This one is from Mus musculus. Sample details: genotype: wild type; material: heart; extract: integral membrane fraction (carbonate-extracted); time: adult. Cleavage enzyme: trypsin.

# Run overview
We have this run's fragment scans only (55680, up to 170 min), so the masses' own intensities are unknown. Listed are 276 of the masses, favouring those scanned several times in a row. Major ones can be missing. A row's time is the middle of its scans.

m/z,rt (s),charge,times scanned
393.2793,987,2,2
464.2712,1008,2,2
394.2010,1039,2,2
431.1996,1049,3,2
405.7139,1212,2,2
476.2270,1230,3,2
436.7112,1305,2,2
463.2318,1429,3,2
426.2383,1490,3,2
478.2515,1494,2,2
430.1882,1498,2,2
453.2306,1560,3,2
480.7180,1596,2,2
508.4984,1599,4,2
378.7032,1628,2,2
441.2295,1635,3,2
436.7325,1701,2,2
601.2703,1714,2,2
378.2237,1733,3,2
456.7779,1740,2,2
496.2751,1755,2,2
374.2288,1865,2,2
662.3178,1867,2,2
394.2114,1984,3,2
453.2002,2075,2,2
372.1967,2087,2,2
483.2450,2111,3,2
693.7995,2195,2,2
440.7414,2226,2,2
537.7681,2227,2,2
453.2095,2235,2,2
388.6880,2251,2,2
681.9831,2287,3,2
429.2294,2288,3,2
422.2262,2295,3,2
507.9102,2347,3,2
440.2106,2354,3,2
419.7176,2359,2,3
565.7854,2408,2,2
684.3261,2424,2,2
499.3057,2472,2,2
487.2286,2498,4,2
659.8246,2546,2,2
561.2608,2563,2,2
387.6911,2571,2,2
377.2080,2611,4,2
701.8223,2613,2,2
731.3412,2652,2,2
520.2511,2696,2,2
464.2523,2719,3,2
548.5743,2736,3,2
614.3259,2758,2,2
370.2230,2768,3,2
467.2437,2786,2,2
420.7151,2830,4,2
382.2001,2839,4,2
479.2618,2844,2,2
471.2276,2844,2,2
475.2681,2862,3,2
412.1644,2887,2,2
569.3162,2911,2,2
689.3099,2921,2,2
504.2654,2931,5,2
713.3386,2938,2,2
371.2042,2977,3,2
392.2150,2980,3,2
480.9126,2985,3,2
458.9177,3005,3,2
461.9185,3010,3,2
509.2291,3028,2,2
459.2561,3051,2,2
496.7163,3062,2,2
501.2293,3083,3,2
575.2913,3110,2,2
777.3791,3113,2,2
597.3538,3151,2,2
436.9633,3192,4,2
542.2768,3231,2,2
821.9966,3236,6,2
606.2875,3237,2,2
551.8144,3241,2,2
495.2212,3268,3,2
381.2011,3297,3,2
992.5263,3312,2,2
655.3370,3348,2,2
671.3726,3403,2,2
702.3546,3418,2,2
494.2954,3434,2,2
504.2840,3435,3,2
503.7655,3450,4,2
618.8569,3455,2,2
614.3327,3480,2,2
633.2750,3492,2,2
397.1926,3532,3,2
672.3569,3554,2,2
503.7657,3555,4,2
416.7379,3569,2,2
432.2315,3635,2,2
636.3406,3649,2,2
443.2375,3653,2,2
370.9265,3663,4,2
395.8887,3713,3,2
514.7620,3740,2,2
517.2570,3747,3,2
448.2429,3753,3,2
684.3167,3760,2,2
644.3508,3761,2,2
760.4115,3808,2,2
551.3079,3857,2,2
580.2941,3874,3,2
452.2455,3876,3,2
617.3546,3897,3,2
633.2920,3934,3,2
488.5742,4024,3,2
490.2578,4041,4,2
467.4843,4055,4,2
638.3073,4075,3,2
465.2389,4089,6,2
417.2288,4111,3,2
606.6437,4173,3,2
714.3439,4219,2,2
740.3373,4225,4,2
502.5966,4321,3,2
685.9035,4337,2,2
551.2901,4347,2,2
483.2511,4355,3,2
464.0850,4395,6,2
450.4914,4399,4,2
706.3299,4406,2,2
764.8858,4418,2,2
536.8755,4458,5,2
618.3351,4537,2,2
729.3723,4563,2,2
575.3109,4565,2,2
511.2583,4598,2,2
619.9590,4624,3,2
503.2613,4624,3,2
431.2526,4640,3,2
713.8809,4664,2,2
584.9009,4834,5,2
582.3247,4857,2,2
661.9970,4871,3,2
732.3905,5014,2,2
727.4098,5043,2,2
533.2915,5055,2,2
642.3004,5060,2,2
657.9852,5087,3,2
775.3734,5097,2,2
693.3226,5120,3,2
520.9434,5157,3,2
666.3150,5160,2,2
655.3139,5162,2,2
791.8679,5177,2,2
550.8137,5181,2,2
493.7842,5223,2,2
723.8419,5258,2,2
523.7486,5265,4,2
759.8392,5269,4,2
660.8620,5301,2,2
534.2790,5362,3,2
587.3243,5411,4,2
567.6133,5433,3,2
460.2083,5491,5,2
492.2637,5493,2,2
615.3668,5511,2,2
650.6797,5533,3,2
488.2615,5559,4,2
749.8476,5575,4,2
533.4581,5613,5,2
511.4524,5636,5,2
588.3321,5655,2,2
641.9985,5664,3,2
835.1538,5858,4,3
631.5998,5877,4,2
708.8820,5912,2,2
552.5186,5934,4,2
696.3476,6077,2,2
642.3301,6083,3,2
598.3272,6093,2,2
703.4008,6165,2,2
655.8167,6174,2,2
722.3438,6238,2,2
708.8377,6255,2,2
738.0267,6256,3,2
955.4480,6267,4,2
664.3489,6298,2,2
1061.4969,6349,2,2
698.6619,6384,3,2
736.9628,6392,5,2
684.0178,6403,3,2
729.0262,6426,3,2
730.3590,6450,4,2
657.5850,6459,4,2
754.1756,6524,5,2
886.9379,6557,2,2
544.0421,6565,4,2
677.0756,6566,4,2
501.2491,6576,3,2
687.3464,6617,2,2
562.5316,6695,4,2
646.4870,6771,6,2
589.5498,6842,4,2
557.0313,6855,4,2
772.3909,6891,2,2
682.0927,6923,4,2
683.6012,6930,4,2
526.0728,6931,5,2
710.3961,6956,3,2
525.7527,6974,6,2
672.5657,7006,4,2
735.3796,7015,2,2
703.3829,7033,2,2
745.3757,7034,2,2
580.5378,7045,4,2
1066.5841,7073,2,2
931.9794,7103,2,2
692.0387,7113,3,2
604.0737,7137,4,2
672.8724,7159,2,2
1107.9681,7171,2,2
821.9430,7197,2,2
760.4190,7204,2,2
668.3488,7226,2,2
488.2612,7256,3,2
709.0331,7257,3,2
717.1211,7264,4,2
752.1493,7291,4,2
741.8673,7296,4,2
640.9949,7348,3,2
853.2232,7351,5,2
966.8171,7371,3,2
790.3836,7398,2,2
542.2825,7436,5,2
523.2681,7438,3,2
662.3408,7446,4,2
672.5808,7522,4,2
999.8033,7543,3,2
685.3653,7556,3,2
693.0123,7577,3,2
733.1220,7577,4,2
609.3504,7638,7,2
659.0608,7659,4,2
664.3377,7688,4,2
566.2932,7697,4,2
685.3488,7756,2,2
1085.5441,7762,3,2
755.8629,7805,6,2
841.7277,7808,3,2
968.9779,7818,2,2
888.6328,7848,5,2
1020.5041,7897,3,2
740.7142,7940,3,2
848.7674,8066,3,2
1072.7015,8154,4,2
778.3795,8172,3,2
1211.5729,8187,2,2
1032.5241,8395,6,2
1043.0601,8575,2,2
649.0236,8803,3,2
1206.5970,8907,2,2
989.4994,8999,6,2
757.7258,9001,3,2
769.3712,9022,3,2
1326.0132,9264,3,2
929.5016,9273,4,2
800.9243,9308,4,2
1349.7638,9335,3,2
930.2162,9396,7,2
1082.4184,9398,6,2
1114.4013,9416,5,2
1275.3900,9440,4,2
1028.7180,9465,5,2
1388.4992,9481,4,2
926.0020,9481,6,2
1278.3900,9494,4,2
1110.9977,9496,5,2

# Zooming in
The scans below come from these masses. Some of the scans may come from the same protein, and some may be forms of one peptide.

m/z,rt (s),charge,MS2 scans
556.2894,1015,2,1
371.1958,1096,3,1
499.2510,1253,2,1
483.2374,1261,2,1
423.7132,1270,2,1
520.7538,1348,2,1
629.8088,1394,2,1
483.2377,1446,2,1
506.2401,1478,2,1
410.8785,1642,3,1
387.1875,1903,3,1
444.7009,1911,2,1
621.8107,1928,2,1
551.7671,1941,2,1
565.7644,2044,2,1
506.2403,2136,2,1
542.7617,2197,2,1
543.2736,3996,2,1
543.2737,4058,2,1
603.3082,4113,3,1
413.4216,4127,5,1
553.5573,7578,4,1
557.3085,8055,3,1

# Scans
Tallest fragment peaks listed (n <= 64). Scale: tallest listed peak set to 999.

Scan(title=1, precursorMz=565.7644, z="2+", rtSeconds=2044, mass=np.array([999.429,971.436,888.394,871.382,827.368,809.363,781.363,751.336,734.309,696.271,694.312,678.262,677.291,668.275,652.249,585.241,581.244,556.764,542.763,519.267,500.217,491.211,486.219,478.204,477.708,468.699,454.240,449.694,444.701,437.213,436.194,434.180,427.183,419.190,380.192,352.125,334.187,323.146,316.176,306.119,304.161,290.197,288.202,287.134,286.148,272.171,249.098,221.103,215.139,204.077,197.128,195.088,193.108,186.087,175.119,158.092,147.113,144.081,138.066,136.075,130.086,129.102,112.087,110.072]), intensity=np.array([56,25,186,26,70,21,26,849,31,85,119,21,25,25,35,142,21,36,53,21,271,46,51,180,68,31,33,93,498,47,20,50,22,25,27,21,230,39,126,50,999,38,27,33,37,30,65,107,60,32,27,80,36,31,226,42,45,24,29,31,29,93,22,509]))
Labelled peaks:
m/z 110.072: imm(H)
m/z 112.087: imm(R-17)
m/z 158.092: y1-17
m/z 175.119: y1
m/z 186.087: GQ internal
m/z 195.088: HG internal
m/z 215.139: a2
m/z 286.148: y2-18
m/z 287.134: y2-17
m/z 304.161: y2
m/z 323.146: HGQ internal
m/z 380.192: b3
m/z 419.190: y3
m/z 437.213: b4
m/z 444.701: y7^2+
m/z 486.219: y8-18^2+
m/z 556.764: parent-18^2+
m/z 677.291: y5-17
m/z 694.312: y5
m/z 734.309: y6-17
m/z 751.336: y6
m/z 809.363: b7-18
m/z 827.368: b7
m/z 888.394: y7
m/z 971.436: y8-18
Best candidate: [Formyl]-ITHGQFDER (60%); or IT[Formyl]HGQFDER (25%)
Localization is not certain.
From: Creatine kinase S-type, mitochondrial (Ckmt2, Q6P8J7)

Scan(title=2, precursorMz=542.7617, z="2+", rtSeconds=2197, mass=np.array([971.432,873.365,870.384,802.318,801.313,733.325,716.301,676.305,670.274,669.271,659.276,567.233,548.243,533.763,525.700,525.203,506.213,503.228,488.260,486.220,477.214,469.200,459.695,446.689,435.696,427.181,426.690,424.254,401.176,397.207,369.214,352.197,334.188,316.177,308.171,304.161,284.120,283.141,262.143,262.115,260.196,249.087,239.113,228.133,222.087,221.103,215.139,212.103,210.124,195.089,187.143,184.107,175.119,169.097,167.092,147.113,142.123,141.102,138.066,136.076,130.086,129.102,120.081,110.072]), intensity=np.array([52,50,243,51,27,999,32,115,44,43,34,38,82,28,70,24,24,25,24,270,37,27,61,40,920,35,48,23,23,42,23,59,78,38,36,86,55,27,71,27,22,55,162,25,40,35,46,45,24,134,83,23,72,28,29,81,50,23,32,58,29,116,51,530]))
Labelled peaks:
m/z 110.072: imm(H)
m/z 120.081: imm(F)
m/z 167.092: HG-28 internal
m/z 175.119: y1
m/z 187.143: a2
m/z 195.089: HG internal
m/z 215.139: b2
m/z 221.103: TH-18 internal
m/z 239.113: TH internal
m/z 304.161: y2
m/z 334.188: b3-18
m/z 352.197: b3
m/z 401.176: y3
m/z 426.690: y7-18^2+
m/z 427.181: y7-17^2+
m/z 435.696: y7^2+
m/z 477.214: y8-18^2+
m/z 486.220: y8^2+
m/z 548.243: y4
m/z 659.276: y5-17
m/z 676.305: y5
m/z 716.301: y6-17
m/z 733.325: y6
m/z 870.384: y7
m/z 971.432: y8
Best candidate: ITHGQFD[Dehydrated]ER (90%)
From: Creatine kinase S-type, mitochondrial (Ckmt2, Q6P8J7)

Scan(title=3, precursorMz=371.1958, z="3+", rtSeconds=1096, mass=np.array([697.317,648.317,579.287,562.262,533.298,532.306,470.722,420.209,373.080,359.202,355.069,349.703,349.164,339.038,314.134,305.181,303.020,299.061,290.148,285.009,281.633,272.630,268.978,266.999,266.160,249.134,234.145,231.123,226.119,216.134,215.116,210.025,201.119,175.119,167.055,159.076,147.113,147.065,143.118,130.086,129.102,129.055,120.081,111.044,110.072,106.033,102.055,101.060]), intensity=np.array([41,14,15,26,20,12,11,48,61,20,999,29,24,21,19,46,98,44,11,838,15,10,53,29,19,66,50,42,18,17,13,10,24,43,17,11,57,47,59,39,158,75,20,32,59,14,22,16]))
Labelled peaks:
m/z 110.072: imm(H)
m/z 129.102: y1-18
m/z 130.086: y1-17
m/z 147.113: y1
m/z 216.134: y2-18
m/z 234.145: y2
m/z 249.134: b2-17
m/z 266.160: b2
m/z 281.633: b5-17^2+
m/z 290.148: b5^2+
m/z 305.181: y3
m/z 420.209: y4
m/z 533.298: y5
m/z 562.262: b5-17
m/z 579.287: b5
m/z 648.317: y6
Best candidate: KHPTDLDASK (90%)
From: Creatine kinase S-type, mitochondrial (Ckmt2, Q6P8J7)

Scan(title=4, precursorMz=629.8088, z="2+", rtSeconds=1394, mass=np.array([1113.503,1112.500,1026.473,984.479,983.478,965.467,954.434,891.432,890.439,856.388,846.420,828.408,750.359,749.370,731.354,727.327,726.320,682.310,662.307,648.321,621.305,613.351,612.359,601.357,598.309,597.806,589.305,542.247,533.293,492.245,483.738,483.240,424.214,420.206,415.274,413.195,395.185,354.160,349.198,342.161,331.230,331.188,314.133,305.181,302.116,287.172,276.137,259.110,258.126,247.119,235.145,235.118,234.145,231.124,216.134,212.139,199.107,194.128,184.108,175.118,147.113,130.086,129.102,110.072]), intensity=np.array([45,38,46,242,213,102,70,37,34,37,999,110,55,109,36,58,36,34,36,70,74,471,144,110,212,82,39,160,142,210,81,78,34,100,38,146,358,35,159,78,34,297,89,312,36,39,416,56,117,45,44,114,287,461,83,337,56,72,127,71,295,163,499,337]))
Relative to scan 3, the neutral mass is about 147.04 Da heavier. The peaks in common include scan 3's y1, y2, y3, y4, y5 and y6. Shifted by that mass: scan 3's b2 to 413.195 (b3 here), b5 to 726.320 (b6 here).
Labelled peaks:
m/z 110.072: imm(H)
m/z 129.102: y1-18
m/z 130.086: y1-17
m/z 147.113: y1
m/z 199.107: PT internal
m/z 212.139: b2-64
m/z 216.134: y2-18
m/z 234.145: y2
m/z 235.118: HP internal
m/z 258.126: b2-18
m/z 259.110: b2-17
m/z 276.137: b2
m/z 287.172: y3-18
m/z 305.181: y3
m/z 314.133: PTD internal
m/z 349.198: b3-64
m/z 395.185: b3-18
m/z 413.195: b3
m/z 420.206: y4
m/z 483.240: y9-18^2+
m/z 483.738: y9-18^2+ 13C
m/z 492.245: y9^2+
m/z 533.293: y5
m/z 542.247: PTDLD internal
m/z 597.806: parent-64^2+
m/z 648.321: y6
m/z 726.320: b6
m/z 731.354: y7-18
m/z 749.370: y7
m/z 828.408: y8-18
m/z 846.420: y8
m/z 890.439: b8-64
m/z 954.434: b8
m/z 965.467: y9-18
m/z 983.478: y9
m/z 984.479: y9 13C
m/z 1112.500: b10
m/z 1113.503: b10 13C
Best candidate: M[Oxidation]KHPTDLDASK (99%)
From: Creatine kinase S-type, mitochondrial (Ckmt2, Q6P8J7)

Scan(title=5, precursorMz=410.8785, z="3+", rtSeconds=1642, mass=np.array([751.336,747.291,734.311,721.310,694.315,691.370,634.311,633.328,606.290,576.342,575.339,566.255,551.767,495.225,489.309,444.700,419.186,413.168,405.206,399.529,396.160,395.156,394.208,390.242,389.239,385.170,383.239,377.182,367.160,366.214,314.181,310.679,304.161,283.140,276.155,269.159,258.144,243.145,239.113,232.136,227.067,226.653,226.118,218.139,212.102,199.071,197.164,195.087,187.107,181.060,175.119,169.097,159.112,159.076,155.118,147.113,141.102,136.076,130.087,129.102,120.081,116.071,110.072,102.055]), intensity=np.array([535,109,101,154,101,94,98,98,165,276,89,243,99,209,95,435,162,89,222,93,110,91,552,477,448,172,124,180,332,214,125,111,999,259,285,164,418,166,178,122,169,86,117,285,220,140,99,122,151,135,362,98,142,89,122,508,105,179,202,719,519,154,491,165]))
Labelled peaks:
m/z 102.055: imm(E)
m/z 110.072: imm(H)
m/z 120.081: imm(F)
m/z 175.119: y1
m/z 232.136: b4-17^2+
m/z 269.159: b5^2+
m/z 304.161: y2
m/z 405.206: parent-17^3+
m/z 419.186: y3
m/z 444.700: y7^2+
m/z 495.225: y8^2+
m/z 551.767: y9^2+
m/z 566.255: y4
m/z 694.315: y5
m/z 734.311: y6-17
m/z 751.336: y6
Best candidate: KITHGQFDER (99%)
From: Creatine kinase S-type, mitochondrial (Ckmt2, Q6P8J7)

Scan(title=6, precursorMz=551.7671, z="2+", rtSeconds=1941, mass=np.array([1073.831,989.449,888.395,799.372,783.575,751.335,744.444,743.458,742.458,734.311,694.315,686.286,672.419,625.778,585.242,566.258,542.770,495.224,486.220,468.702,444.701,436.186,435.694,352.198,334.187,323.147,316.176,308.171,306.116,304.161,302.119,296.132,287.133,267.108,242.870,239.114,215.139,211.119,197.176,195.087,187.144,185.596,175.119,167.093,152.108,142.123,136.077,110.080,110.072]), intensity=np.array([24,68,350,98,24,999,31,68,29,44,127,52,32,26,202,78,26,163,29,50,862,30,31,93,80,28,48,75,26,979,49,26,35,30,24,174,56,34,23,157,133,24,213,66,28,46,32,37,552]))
Against scan 2, the neutral mass is about 18.01 Da heavier. The peaks in common include that scan's b2, b3, y1 and y2. Shifted by that mass, divided by the ion's charge: scan 2's y4 to 566.258, y5 to 694.315, y6 to 751.335, y7 to 888.395, y7^2+ to 444.701.
Labelled peaks:
m/z 110.072: imm(H)
m/z 167.093: HG-28 internal
m/z 175.119: y1
m/z 187.144: a2
m/z 195.087: HG internal
m/z 211.119: TH-28 internal
m/z 215.139: b2
m/z 239.114: TH internal
m/z 287.133: y2-17
m/z 304.161: y2
m/z 323.147: HGQ internal
m/z 334.187: b3-18
m/z 352.198: b3
m/z 435.694: y7-18^2+
m/z 436.186: y7-17^2+
m/z 444.701: y7^2+
m/z 486.220: y8-18^2+
m/z 495.224: y8^2+
m/z 566.258: y4
m/z 694.315: y5
m/z 734.311: y6-17
m/z 751.335: y6
m/z 799.372: b7
m/z 888.395: y7
m/z 989.449: y8
Best candidate: ITHGQFDER (99%)
From: Creatine kinase S-type, mitochondrial (Ckmt2, Q6P8J7)

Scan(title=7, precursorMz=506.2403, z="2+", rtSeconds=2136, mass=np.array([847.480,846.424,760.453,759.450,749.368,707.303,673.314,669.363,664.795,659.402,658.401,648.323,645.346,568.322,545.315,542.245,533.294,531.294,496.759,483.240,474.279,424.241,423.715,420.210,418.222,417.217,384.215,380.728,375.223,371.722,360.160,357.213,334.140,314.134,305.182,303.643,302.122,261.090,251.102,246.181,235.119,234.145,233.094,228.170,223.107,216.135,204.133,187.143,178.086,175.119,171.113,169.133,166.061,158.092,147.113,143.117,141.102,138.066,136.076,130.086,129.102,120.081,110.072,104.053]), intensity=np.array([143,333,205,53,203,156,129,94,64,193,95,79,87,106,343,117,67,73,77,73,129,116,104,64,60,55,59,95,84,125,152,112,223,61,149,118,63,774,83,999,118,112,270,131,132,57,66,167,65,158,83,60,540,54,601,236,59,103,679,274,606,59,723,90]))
Compared with scan 3, the neutral mass is about 100.10 Da lighter. Shared peaks include scan 3's y1, y2, y3, y4, y5 and y6. Shifted by that mass: that scan's b2 to 166.061 (b1 here).
Labelled peaks:
m/z 110.072: imm(H)
m/z 129.102: y1-18
m/z 130.086: y1-17
m/z 138.066: a1
m/z 147.113: y1
m/z 166.061: b1
m/z 216.135: y2-18
m/z 234.145: y2
m/z 235.119: a2
m/z 305.182: y3
m/z 314.134: PTD internal
m/z 420.210: y4
m/z 423.715: y8^2+
m/z 533.294: y5
m/z 542.245: PTDLD internal
m/z 648.323: y6
m/z 707.303: b6
m/z 749.368: y7
m/z 846.424: y8
Best candidate: [Formyl]-HPTDLDASK (90%)
From: Creatine kinase S-type, mitochondrial (Ckmt2, Q6P8J7)

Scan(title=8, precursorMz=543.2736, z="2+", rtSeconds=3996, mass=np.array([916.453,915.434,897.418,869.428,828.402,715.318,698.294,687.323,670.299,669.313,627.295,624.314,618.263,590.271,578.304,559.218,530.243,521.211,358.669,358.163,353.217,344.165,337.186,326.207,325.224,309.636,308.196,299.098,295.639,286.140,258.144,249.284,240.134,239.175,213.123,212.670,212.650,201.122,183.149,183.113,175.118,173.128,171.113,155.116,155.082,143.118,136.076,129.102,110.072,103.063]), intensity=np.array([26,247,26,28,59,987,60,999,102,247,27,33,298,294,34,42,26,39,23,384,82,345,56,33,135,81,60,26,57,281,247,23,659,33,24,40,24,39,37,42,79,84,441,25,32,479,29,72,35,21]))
Labelled peaks:
m/z 143.118: a2
m/z 171.113: b2
m/z 173.128: LS-28 internal
m/z 175.118: y1
m/z 183.113: LS-18 internal
m/z 201.122: LS internal
m/z 240.134: b3-18
m/z 258.144: b3
m/z 308.196: LPP internal
m/z 309.636: y5^2+
m/z 353.217: b4-18
m/z 358.163: y6^2+
m/z 521.211: y4
m/z 618.263: y5
m/z 698.294: y6-17
m/z 715.318: y6
m/z 828.402: y7
m/z 897.418: y8-18
m/z 915.434: y8
Best candidate: GLSLPPAC[Carbamidomethyl]S[Formyl]R (85%)
From: Creatine kinase S-type, mitochondrial (Ckmt2, Q6P8J7)

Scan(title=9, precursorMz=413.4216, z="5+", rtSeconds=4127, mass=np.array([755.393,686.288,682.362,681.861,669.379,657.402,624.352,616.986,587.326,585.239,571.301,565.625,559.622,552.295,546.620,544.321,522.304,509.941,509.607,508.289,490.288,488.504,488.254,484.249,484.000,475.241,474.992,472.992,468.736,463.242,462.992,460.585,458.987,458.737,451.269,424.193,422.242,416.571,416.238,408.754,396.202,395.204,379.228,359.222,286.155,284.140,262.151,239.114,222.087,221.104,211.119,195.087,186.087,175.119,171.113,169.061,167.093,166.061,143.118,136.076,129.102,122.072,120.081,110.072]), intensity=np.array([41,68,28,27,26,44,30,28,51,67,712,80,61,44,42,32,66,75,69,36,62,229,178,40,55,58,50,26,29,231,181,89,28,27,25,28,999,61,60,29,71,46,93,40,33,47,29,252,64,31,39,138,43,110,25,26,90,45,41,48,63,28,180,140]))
Labelled peaks:
m/z 110.072: imm(H)
m/z 120.081: imm(F)
m/z 136.076: imm(Y)
m/z 167.093: HG-28 internal
m/z 175.119: y1
m/z 186.087: GQ internal
m/z 195.087: HG internal
m/z 211.119: TH-28 internal
m/z 221.104: TH-18 internal
m/z 239.114: TH internal
m/z 359.222: y6^2+
m/z 379.228: y9^3+
m/z 408.754: y7^2+
m/z 422.242: y10^3+
m/z 424.193: THGQ internal
m/z 460.585: y11^3+
m/z 490.288: y8^2+
m/z 509.607: y12^3+
m/z 509.941: y12^3+ 13C
m/z 552.295: y13^3+
m/z 571.301: y14^3+
m/z 587.326: y5-17
m/z 616.986: y15^3+
m/z 624.352: y10-17^2+
m/z 681.861: y11-17^2+
m/z 682.362: y11-17^2+ 13C
m/z 755.393: y12-17^2+
Best candidate: ITHGQFDERYVLSSRVR (99%)
From: Creatine kinase S-type, mitochondrial (Ckmt2, Q6P8J7)

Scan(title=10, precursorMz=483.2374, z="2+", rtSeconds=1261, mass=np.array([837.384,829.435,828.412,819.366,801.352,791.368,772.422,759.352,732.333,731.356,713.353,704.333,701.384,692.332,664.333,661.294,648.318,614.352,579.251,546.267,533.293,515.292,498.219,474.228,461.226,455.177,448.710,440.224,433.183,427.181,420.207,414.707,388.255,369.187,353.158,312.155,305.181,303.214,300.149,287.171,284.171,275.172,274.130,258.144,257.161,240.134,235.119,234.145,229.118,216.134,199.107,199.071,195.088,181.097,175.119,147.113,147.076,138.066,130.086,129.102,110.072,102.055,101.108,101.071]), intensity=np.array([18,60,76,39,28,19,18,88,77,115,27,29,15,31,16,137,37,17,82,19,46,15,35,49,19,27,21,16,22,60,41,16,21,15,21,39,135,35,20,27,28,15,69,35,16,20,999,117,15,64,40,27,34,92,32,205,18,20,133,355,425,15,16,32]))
Against scan 7, the neutral mass is about 46.01 Da lighter. Recurring here: scan 7's y1, y2, y3, y4, y5 and y6. Moved by the same mass: scan 7's b6 to 661.294.
Labelled peaks:
m/z 101.108: imm(K)
m/z 110.072: imm(H)
m/z 129.102: y1-18
m/z 130.086: y1-17
m/z 147.113: y1
m/z 181.097: PT[Dehydrated] internal
m/z 199.071: T[Dehydrated]D internal
m/z 216.134: y2-18
m/z 229.118: DL internal
m/z 234.145: y2
m/z 235.119: b2
m/z 258.144: y5-18^2+
m/z 287.171: y3-18
m/z 305.181: y3
m/z 312.155: T[Dehydrated]DL internal
m/z 414.707: y8^2+
m/z 420.207: y4
m/z 427.181: T[Dehydrated]DLD internal
m/z 433.183: b4
m/z 474.228: parent-18^2+
m/z 533.293: y5
m/z 546.267: b5
m/z 648.318: y6
m/z 661.294: b6
m/z 704.333: a7
m/z 713.353: y7-18
m/z 731.356: y7
m/z 732.333: b7
m/z 791.368: a8
m/z 801.352: b8-18
m/z 819.366: b8
m/z 828.412: y8
Best candidate: HPT[Dehydrated]DLDASK (85%); or HPTD[Dehydrated]LDASK (5%)
Localization is not certain.
From: Creatine kinase S-type, mitochondrial (Ckmt2, Q6P8J7)

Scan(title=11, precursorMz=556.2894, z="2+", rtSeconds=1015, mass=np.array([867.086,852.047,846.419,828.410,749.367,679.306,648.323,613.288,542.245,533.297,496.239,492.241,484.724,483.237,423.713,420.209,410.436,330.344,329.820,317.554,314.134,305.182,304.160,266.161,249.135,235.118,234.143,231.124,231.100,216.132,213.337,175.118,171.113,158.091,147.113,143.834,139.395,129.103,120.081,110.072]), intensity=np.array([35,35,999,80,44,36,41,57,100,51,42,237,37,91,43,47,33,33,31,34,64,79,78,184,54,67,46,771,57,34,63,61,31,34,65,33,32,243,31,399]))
The same neutral mass as scan 3, at another charge. Shared peaks include that scan's b2, y1, y2, y3, y4, y5 and y6.
Labelled peaks:
m/z 110.072: imm(H)
m/z 129.103: y1-18
m/z 147.113: y1
m/z 216.132: y2-18
m/z 234.143: y2
m/z 235.118: HP internal
m/z 249.135: b2-17
m/z 266.161: b2
m/z 305.182: y3
m/z 314.134: PTD internal
m/z 420.209: y4
m/z 423.713: y8^2+
m/z 483.237: b9^2+
m/z 492.241: y9^2+
m/z 533.297: y5
m/z 542.245: PTDLD internal
m/z 648.323: y6
m/z 749.367: y7
m/z 828.410: y8-18
m/z 846.419: y8
Best candidate: KHPTDLDASK (99%)
From: Creatine kinase S-type, mitochondrial (Ckmt2, Q6P8J7)

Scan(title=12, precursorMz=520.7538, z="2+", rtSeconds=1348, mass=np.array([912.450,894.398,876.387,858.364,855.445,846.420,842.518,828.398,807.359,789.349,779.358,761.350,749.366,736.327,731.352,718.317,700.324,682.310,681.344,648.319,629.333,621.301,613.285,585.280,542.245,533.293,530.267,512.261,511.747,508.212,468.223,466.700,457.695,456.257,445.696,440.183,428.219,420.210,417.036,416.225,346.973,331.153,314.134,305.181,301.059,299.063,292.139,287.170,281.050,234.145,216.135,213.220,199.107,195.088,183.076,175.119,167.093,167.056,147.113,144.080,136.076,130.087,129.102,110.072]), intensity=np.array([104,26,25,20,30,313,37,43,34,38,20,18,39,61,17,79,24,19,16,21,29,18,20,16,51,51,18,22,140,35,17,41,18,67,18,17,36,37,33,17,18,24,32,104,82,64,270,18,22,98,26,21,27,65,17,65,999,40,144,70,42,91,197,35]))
Relative to scan 7, this peptide measures about 29.03 Da heavier. Shared peaks include scan 7's y1, y2, y3, y4, y5, y6, y7 and y8. Shifted by that mass: scan 7's b6 to 736.327.
Labelled peaks:
m/z 110.072: imm(H)
m/z 129.102: y1-18
m/z 130.087: y1-17
m/z 147.113: y1
m/z 167.093: a1
m/z 199.107: PT internal
m/z 216.135: y2-18
m/z 234.145: y2
m/z 287.170: y3-18
m/z 292.139: b2
m/z 305.181: y3
m/z 314.134: PTD internal
m/z 420.210: y4
m/z 508.212: b4
m/z 511.747: parent-18^2+
m/z 533.293: y5
m/z 542.245: PTDLD internal
m/z 613.285: PTDLDA internal
m/z 621.301: b5
m/z 648.319: y6
m/z 718.317: b6-18
m/z 731.352: y7-18
m/z 736.327: b6
m/z 749.366: y7
m/z 789.349: b7-18
m/z 807.359: b7
m/z 846.420: y8
m/z 876.387: b8-18
m/z 894.398: b8
Best candidate: H[Carbamidomethyl]PTDLDASK (85%)
From: Creatine kinase S-type, mitochondrial (Ckmt2, Q6P8J7)

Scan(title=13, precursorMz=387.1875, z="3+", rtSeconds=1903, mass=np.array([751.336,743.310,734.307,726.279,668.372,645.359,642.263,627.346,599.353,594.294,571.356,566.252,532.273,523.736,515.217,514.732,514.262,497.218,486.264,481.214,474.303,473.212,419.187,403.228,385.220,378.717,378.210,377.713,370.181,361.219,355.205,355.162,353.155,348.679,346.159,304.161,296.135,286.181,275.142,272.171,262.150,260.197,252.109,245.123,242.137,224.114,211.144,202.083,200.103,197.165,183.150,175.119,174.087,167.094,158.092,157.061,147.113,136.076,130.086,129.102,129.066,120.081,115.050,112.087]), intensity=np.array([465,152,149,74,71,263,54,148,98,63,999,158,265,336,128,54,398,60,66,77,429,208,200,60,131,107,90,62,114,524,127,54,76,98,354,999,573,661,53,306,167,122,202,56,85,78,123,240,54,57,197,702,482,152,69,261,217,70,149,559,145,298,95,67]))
Against scan 6, the neutral mass is about 57.02 Da heavier. Recurring here: that scan's y1, y2, y4 and y6. Moved by the same mass, divided by the ion's charge: that scan's y7^2+ to 473.212, y8^2+ to 523.736.
Labelled peaks:
m/z 112.087: imm(R-17)
m/z 120.081: imm(F)
m/z 158.092: y1-17
m/z 175.119: y1
m/z 304.161: y2
m/z 353.155: TH[Carbamidomethyl]G internal
m/z 419.187: y3
m/z 473.212: y7^2+
m/z 481.214: TH[Carbamidomethyl]GQ internal
m/z 514.732: y8-18^2+
m/z 515.217: y8-17^2+
m/z 523.736: y8^2+
m/z 566.252: y4
m/z 594.294: b5
m/z 734.307: y6-17
m/z 751.336: y6
Best candidate: ITH[Carbamidomethyl]GQFDER (75%)
From: Creatine kinase S-type, mitochondrial (Ckmt2, Q6P8J7), if the peptide is right

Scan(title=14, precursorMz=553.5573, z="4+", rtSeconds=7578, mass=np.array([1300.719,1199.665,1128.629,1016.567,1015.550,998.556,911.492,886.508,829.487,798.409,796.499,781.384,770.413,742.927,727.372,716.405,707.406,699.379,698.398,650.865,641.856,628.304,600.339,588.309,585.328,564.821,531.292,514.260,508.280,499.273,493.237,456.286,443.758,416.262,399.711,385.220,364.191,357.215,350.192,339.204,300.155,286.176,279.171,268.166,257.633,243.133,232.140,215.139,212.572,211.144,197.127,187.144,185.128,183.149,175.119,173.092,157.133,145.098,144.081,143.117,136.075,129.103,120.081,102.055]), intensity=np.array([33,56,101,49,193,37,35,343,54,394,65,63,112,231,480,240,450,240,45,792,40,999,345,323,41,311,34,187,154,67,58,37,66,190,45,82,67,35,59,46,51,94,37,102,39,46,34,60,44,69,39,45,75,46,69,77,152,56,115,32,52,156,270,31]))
Labelled peaks:
m/z 102.055: imm(E)
m/z 145.098: TA-28 internal
m/z 157.133: AI-28 internal
m/z 173.092: TA internal
m/z 175.119: y1
m/z 185.128: AI internal
m/z 187.144: IT-28 internal
m/z 197.127: IT-18 internal
m/z 215.139: IT internal
m/z 232.140: y2
m/z 243.133: LE internal
m/z 257.633: b4^2+
m/z 268.166: AIT-18 internal
m/z 286.176: AIT internal
m/z 300.155: LEG internal
m/z 350.192: y7-17^2+
m/z 357.215: AITA internal
m/z 364.191: b6^2+
m/z 385.220: b3
m/z 399.711: b7^2+
m/z 416.262: y4
m/z 443.758: y9^2+
m/z 499.273: y10-18^2+
m/z 508.280: y10^2+
m/z 514.260: b4
m/z 531.292: y5
m/z 564.821: y11^2+
m/z 588.309: y6
m/z 600.339: y12^2+
m/z 628.304: b5
m/z 641.856: y13-18^2+
m/z 650.865: y13^2+
m/z 698.398: y7-18
m/z 699.379: y7-17
m/z 707.406: y14^2+
m/z 716.405: y7
m/z 727.372: b6
m/z 742.927: y15^2+
m/z 770.413: a7
m/z 781.384: b7-17
m/z 798.409: b7
m/z 829.487: y8
m/z 886.508: y9
m/z 911.492: b8
m/z 1015.550: y10
m/z 1128.629: y11
m/z 1199.665: y12
m/z 1300.719: y13
Best candidate: REVENVAITALEGLKGDLAGR (99%)
From: Creatine kinase S-type, mitochondrial (Ckmt2, Q6P8J7)

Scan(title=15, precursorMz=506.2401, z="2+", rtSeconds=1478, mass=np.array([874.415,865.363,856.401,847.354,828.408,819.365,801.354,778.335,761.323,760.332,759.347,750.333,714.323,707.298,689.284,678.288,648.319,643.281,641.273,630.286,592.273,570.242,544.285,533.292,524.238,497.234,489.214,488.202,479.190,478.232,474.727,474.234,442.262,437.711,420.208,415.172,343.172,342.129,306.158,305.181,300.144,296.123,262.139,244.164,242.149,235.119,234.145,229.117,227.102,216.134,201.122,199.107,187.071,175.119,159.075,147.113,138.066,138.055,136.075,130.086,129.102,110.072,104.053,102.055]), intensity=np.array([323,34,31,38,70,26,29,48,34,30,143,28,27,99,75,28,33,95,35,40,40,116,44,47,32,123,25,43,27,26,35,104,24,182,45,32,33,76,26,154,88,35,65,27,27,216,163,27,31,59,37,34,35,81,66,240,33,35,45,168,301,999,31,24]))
The same precursor as scan 7, but 11 min earlier. A modification may sit on another residue here, which would move the fragments between the two sites. The peaks in common include that scan's b6, y1, y2, y3, y4, y5 and y6.
Labelled peaks:
m/z 110.072: imm(H)
m/z 129.102: y1-18
m/z 130.086: y1-17
m/z 147.113: y1
m/z 159.075: AS internal
m/z 187.071: DA internal
m/z 199.107: PT[Formyl]-28 internal
m/z 201.122: DL-28 internal
m/z 216.134: y2-18
m/z 227.102: PT[Formyl] internal
m/z 229.117: DL internal
m/z 234.145: y2
m/z 235.119: b2
m/z 305.181: y3
m/z 342.129: PT[Formyl]D internal
m/z 420.208: y4
m/z 437.711: y8^2+
m/z 479.190: b4
m/z 497.234: parent-18^2+
m/z 533.292: y5
m/z 570.242: PT[Formyl]DLD internal
m/z 592.273: b5
m/z 641.273: PT[Formyl]DLDA internal
m/z 648.319: y6
m/z 689.284: b6-18
m/z 707.298: b6
m/z 759.347: y7-18
m/z 760.332: b7-18
m/z 778.335: b7
m/z 847.354: b8-18
m/z 856.401: y8-18
m/z 865.363: b8
m/z 874.415: y8
Best candidate: HPT[Formyl]DLDASK (90%)
From: Creatine kinase S-type, mitochondrial (Ckmt2, Q6P8J7)

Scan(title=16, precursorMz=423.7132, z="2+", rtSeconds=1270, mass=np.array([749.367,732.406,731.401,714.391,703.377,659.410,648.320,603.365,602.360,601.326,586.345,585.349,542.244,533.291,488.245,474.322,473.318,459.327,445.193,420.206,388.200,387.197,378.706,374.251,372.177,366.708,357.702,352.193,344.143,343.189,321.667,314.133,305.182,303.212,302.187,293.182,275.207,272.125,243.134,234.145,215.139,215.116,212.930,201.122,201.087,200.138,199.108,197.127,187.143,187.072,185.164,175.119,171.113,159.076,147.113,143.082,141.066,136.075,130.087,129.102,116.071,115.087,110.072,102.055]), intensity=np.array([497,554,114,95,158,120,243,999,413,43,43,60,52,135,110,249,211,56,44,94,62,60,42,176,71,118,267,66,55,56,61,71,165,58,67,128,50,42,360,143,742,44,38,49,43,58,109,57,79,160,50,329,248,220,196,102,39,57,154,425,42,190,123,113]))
Against scan 12, this peptide measures about 194.08 Da lighter. Recurring here: scan 12's y1, y2, y3, y4, y5, y6 and y7. Moved by the same mass: that scan's b4 to 314.133 (b3 here), b6 to 542.244 (b5 here).
Labelled peaks:
m/z 129.102: y1-18
m/z 130.087: y1-17
m/z 147.113: y1
m/z 171.113: a2
m/z 199.108: b2
m/z 234.145: y2
m/z 305.182: y3
m/z 314.133: b3
m/z 344.143: DLD internal
m/z 420.206: y4
m/z 445.193: TDLD internal
m/z 533.291: y5
m/z 542.244: b5
m/z 648.320: y6
m/z 749.367: y7
Best candidate: PTDLDASK (99%)
From: Creatine kinase S-type, mitochondrial (Ckmt2, Q6P8J7)

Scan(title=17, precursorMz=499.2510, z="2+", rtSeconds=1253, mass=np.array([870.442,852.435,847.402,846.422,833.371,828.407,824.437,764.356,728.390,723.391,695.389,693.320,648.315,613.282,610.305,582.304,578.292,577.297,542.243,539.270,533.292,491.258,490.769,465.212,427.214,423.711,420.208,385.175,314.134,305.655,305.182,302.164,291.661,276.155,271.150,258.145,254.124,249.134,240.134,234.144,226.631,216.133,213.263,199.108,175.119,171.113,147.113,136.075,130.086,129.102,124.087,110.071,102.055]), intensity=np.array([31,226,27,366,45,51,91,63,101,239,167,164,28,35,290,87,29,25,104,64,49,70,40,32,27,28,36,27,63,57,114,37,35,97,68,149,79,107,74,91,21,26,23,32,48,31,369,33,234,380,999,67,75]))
Labelled peaks: none
Best candidate: no reliable match

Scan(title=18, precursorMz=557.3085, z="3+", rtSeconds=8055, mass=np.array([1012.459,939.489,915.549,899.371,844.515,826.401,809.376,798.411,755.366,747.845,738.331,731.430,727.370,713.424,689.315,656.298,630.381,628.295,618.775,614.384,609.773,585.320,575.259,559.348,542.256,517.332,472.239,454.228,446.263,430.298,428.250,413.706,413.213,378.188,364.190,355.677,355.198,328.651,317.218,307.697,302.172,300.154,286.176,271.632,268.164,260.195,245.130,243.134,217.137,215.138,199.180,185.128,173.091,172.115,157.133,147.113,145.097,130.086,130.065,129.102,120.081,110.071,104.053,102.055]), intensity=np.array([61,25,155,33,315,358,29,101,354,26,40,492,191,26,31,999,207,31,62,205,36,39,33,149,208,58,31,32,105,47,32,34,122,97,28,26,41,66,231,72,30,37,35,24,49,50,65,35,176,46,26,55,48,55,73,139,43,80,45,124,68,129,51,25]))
Labelled peaks:
m/z 102.055: imm(E)
m/z 129.102: y1-18
m/z 130.086: y1-17
m/z 145.097: TA-28 internal
m/z 147.113: y1
m/z 157.133: AI-28 internal
m/z 173.091: TA internal
m/z 185.128: AI internal
m/z 215.138: IT internal
m/z 243.134: LE internal
m/z 260.195: y2
m/z 268.164: AIT-18 internal
m/z 271.632: b4^2+
m/z 286.176: AIT internal
m/z 300.154: LEG internal
m/z 317.218: y3
m/z 328.651: b5^2+
m/z 378.188: b6^2+
m/z 413.213: b3
m/z 413.706: b7^2+
m/z 428.250: y4-18
m/z 446.263: y4
m/z 542.256: b4
m/z 559.348: y5
m/z 630.381: y6
m/z 656.298: b5
m/z 713.424: y7-18
m/z 727.370: a6
m/z 731.430: y7
m/z 755.366: b6
m/z 798.411: a7
m/z 809.376: b7-17
m/z 826.401: b7
m/z 844.515: y8
m/z 915.549: y9
m/z 939.489: b8
Best candidate: [Formyl]-REVENVAITALEGLK (85%)
From: Creatine kinase S-type, mitochondrial (Ckmt2, Q6P8J7)

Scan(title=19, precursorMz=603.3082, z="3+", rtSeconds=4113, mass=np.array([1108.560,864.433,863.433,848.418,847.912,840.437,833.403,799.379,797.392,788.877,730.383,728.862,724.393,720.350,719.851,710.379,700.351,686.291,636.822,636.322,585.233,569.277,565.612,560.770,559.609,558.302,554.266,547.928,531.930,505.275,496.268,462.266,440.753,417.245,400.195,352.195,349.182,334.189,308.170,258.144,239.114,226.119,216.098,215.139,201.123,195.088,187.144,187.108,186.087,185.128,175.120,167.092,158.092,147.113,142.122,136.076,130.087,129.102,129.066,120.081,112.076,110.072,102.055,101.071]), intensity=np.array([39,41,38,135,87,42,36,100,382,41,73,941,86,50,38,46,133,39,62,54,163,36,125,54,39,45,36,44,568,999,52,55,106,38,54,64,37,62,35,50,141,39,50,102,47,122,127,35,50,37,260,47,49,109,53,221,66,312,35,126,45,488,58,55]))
Relative to scan 6, the neutral mass is about 705.38 Da heavier. The peaks in common include that scan's b2, b3, b7 and y1. Shifted by that mass, divided by the ion's charge: that scan's y7^2+ to 797.392 (y13^2+ here), y8^2+ to 847.912 (y14^2+ here).
Labelled peaks:
m/z 101.071: imm(Q)
m/z 102.055: imm(E)
m/z 110.072: imm(H)
m/z 120.081: imm(F)
m/z 136.076: imm(Y)
m/z 158.092: y1-17
m/z 167.092: HG-28 internal
m/z 175.120: y1
m/z 186.087: GQ internal
m/z 187.144: a2
m/z 195.088: HG internal
m/z 201.123: LS internal
m/z 215.139: b2
m/z 239.114: TH internal
m/z 334.189: b3-18
m/z 349.182: y3
m/z 352.195: b3
m/z 400.195: b7^2+
m/z 440.753: y7^2+
m/z 462.266: y4
m/z 496.268: y8-18^2+
m/z 505.275: y8^2+
m/z 531.930: y13^3+
m/z 565.612: y14^3+
m/z 636.322: y10^2+
m/z 636.822: y10^2+ 13C
m/z 700.351: y11^2+
m/z 719.851: y12-18^2+
m/z 720.350: y12-17^2+
m/z 724.393: y6
m/z 728.862: y12^2+
m/z 788.877: y13-17^2+
m/z 797.392: y13^2+
m/z 799.379: b7
m/z 847.912: y14^2+
m/z 848.418: y14^2+ 13C
Best candidate: ITHGQFDERYVLSSR (99%)
From: Creatine kinase S-type, mitochondrial (Ckmt2, Q6P8J7)

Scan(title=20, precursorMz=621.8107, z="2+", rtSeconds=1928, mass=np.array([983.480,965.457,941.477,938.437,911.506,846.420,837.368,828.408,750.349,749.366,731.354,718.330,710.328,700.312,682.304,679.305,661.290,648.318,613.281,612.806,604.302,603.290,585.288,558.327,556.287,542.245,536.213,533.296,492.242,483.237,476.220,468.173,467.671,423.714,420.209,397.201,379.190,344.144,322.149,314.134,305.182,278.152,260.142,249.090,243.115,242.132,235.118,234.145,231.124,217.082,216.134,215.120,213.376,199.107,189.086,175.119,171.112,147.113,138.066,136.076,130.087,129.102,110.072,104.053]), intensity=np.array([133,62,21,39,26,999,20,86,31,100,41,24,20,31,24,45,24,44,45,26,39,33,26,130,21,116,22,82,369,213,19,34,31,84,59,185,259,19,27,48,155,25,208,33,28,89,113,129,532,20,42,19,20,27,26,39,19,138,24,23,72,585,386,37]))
Against scan 4, the neutral mass is about 16.00 Da lighter. The peaks in common include that scan's y3, y4, y5, y6, y7, y8, y9 and y9^2+. Shifted by that mass: scan 4's b2 to 260.142, b3 to 397.201, b6 to 710.328, b8 to 938.437.
Labelled peaks:
m/z 104.053: imm(M)
m/z 110.072: imm(H)
m/z 129.102: y1-18
m/z 130.087: y1-17
m/z 147.113: y1
m/z 171.112: PT-28 internal
m/z 189.086: TD-28 internal
m/z 199.107: PT internal
m/z 216.134: y2-18
m/z 217.082: TD internal
m/z 234.145: y2
m/z 235.118: HP internal
m/z 242.132: b2-18
m/z 243.115: b2-17
m/z 260.142: b2
m/z 305.182: y3
m/z 314.134: PTD internal
m/z 344.144: DLD internal
m/z 379.190: b3-18
m/z 397.201: b3
m/z 420.209: y4
m/z 423.714: y8^2+
m/z 483.237: y9-18^2+
m/z 492.242: y9^2+
m/z 533.296: y5
m/z 542.245: PTDLD internal
m/z 556.287: y10^2+
m/z 612.806: parent-18^2+
m/z 613.281: PTDLDA internal
m/z 648.318: y6
m/z 710.328: b6
m/z 731.354: y7-18
m/z 749.366: y7
m/z 828.408: y8-18
m/z 846.420: y8
m/z 938.437: b8
m/z 983.480: y9
Best candidate: MKHPTDLDASK (99%)
From: Creatine kinase S-type, mitochondrial (Ckmt2, Q6P8J7)

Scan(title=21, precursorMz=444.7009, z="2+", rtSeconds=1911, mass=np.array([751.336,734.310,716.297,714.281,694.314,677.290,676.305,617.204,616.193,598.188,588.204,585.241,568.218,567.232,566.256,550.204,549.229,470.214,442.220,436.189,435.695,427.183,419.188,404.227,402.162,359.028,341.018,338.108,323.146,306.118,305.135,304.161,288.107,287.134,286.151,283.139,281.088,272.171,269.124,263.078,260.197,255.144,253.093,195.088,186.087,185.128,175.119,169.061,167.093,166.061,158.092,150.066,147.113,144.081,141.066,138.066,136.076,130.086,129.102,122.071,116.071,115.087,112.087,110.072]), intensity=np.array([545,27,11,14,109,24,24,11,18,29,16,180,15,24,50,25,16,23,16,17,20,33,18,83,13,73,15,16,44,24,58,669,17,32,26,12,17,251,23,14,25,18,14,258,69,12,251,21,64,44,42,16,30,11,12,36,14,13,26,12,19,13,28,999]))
Compared with scan 6, this peptide measures about 214.13 Da lighter. Recurring here: scan 6's y1, y2, y4, y5 and y6. Moved by the same mass: scan 6's b7 to 585.241 (b5 here).
Labelled peaks:
m/z 110.072: imm(H)
m/z 112.087: imm(R-17)
m/z 158.092: y1-17
m/z 167.093: a2
m/z 175.119: y1
m/z 186.087: GQ internal
m/z 195.088: b2
m/z 286.151: y2-18
m/z 287.134: y2-17
m/z 304.161: y2
m/z 305.135: b3-18
m/z 306.118: b3-17
m/z 323.146: b3
m/z 402.162: y3-17
m/z 419.188: y3
m/z 435.695: parent-18^2+
m/z 436.189: parent-17^2+
m/z 442.220: a4
m/z 470.214: b4
m/z 549.229: y4-17
m/z 566.256: y4
m/z 567.232: b5-18
m/z 568.218: b5-17
m/z 585.241: b5
m/z 676.305: y5-18
m/z 677.290: y5-17
m/z 694.314: y5
m/z 714.281: b6
m/z 734.310: y6-17
m/z 751.336: y6
Best candidate: HGQFDER (99%)
From: Creatine kinase S-type, mitochondrial (Ckmt2, Q6P8J7)

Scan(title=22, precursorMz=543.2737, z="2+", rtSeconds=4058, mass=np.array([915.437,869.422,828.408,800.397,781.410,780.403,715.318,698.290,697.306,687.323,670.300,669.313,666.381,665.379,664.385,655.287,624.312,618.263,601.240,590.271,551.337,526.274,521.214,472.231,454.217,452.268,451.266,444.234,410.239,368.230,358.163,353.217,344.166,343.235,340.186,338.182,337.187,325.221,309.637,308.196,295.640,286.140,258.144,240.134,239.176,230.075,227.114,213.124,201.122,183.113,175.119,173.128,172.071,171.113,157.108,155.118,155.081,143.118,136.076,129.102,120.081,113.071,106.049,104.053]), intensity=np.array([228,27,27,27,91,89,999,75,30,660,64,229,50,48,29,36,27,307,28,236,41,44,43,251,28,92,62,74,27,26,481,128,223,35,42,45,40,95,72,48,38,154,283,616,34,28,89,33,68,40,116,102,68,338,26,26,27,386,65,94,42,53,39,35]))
Same precursor as scan 8. The peaks in common include scan 8's y1, y4, y5, y5^2+, y6, y6^2+, y7 and y8.
Labelled peaks:
m/z 143.118: a2
m/z 157.108: y1-18
m/z 171.113: b2
m/z 173.128: LS-28 internal
m/z 175.119: y1
m/z 183.113: LS-18 internal
m/z 201.122: LS internal
m/z 240.134: b3-18
m/z 258.144: b3
m/z 308.196: LPP internal
m/z 309.637: y5^2+
m/z 353.217: b4-18
m/z 358.163: y6^2+
m/z 521.214: y4
m/z 601.240: y5-17
m/z 618.263: y5
m/z 697.306: y6-18
m/z 698.290: y6-17
m/z 715.318: y6
m/z 828.408: y7
m/z 915.437: y8
Best candidate: GLSLPPAC[Carbamidomethyl]S[Formyl]R (90%)
From: Creatine kinase S-type, mitochondrial (Ckmt2, Q6P8J7)

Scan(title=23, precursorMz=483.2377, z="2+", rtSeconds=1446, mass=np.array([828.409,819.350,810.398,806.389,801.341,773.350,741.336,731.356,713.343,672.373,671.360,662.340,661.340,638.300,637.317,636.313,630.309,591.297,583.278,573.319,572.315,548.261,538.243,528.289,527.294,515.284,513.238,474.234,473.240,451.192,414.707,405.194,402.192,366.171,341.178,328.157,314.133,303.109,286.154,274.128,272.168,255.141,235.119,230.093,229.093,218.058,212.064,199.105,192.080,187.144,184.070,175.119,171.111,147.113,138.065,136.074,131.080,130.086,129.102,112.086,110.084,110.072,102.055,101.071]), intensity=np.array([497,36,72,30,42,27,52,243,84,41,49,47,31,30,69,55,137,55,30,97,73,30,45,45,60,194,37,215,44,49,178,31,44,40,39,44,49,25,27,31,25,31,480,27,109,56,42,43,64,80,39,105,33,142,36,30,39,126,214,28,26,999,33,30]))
Same precursor as scan 10, but 3 min later. A modification may sit on another residue here, which would move the fragments between the two sites. Shared peaks include that scan's b2, y1, y7, y8 and y8^2+.
Labelled peaks:
m/z 110.072: imm(H)
m/z 129.102: y1-18
m/z 130.086: y1-17
m/z 147.113: y1
m/z 171.111: PT-28 internal
m/z 199.105: PT internal
m/z 235.119: b2
m/z 314.133: PTD internal
m/z 414.707: y8^2+
m/z 451.192: b4
m/z 474.234: parent-18^2+
m/z 515.284: y5
m/z 630.309: y6
m/z 713.343: y7-18
m/z 731.356: y7
m/z 810.398: y8-18
m/z 828.409: y8
Best candidate: HPTDLD[Dehydrated]ASK (55%); or HPTDLDAS[Dehydrated]K (35%)
Localization is not certain.
From: Creatine kinase S-type, mitochondrial (Ckmt2, Q6P8J7)

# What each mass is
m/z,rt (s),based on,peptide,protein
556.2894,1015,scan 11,KHPTDLDASK,Ckmt2
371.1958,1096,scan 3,KHPTDLDASK,Ckmt2
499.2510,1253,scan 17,unknown,-
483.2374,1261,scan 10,HPT[Dehydrated]DLDASK (site uncertain),Ckmt2
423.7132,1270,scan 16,PTDLDASK,Ckmt2
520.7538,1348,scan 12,H[Carbamidomethyl]PTDLDASK,Ckmt2
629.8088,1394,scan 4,M[Oxidation]KHPTDLDASK,Ckmt2
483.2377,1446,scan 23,HPTDLD[Dehydrated]ASK (site uncertain),Ckmt2
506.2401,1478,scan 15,HPT[Formyl]DLDASK,Ckmt2
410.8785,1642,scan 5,KITHGQFDER,Ckmt2
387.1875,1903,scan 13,ITH[Carbamidomethyl]GQFDER (uncertain),"Ckmt2, if the peptide is right"
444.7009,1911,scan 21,HGQFDER,Ckmt2
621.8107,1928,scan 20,MKHPTDLDASK,Ckmt2
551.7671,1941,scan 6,ITHGQFDER,Ckmt2
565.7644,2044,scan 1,[Formyl]-ITHGQFDER (site uncertain),Ckmt2
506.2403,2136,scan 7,[Formyl]-HPTDLDASK,Ckmt2
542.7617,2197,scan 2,ITHGQFD[Dehydrated]ER,Ckmt2
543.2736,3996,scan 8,GLSLPPAC[Carbamidomethyl]S[Formyl]R,Ckmt2
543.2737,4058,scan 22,GLSLPPAC[Carbamidomethyl]S[Formyl]R,Ckmt2
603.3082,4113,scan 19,ITHGQFDERYVLSSR,Ckmt2
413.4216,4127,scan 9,ITHGQFDERYVLSSRVR,Ckmt2
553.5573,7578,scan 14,REVENVAITALEGLKGDLAGR,Ckmt2
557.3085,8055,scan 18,[Formyl]-REVENVAITALEGLK,Ckmt2

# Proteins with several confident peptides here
- Scans 1, 2, 3, 4, 5, 6, 7, 8, 9, 10, 11, 12, 14, 15, 16, 18, 19, 20, 21, 22 and 23: 12 peptides of Creatine kinase S-type, mitochondrial (Ckmt2, Q6P8J7). These scans cover residues 139-166, 173-182 and 186-206 of its 419 residues. Scan 13 may belong here too.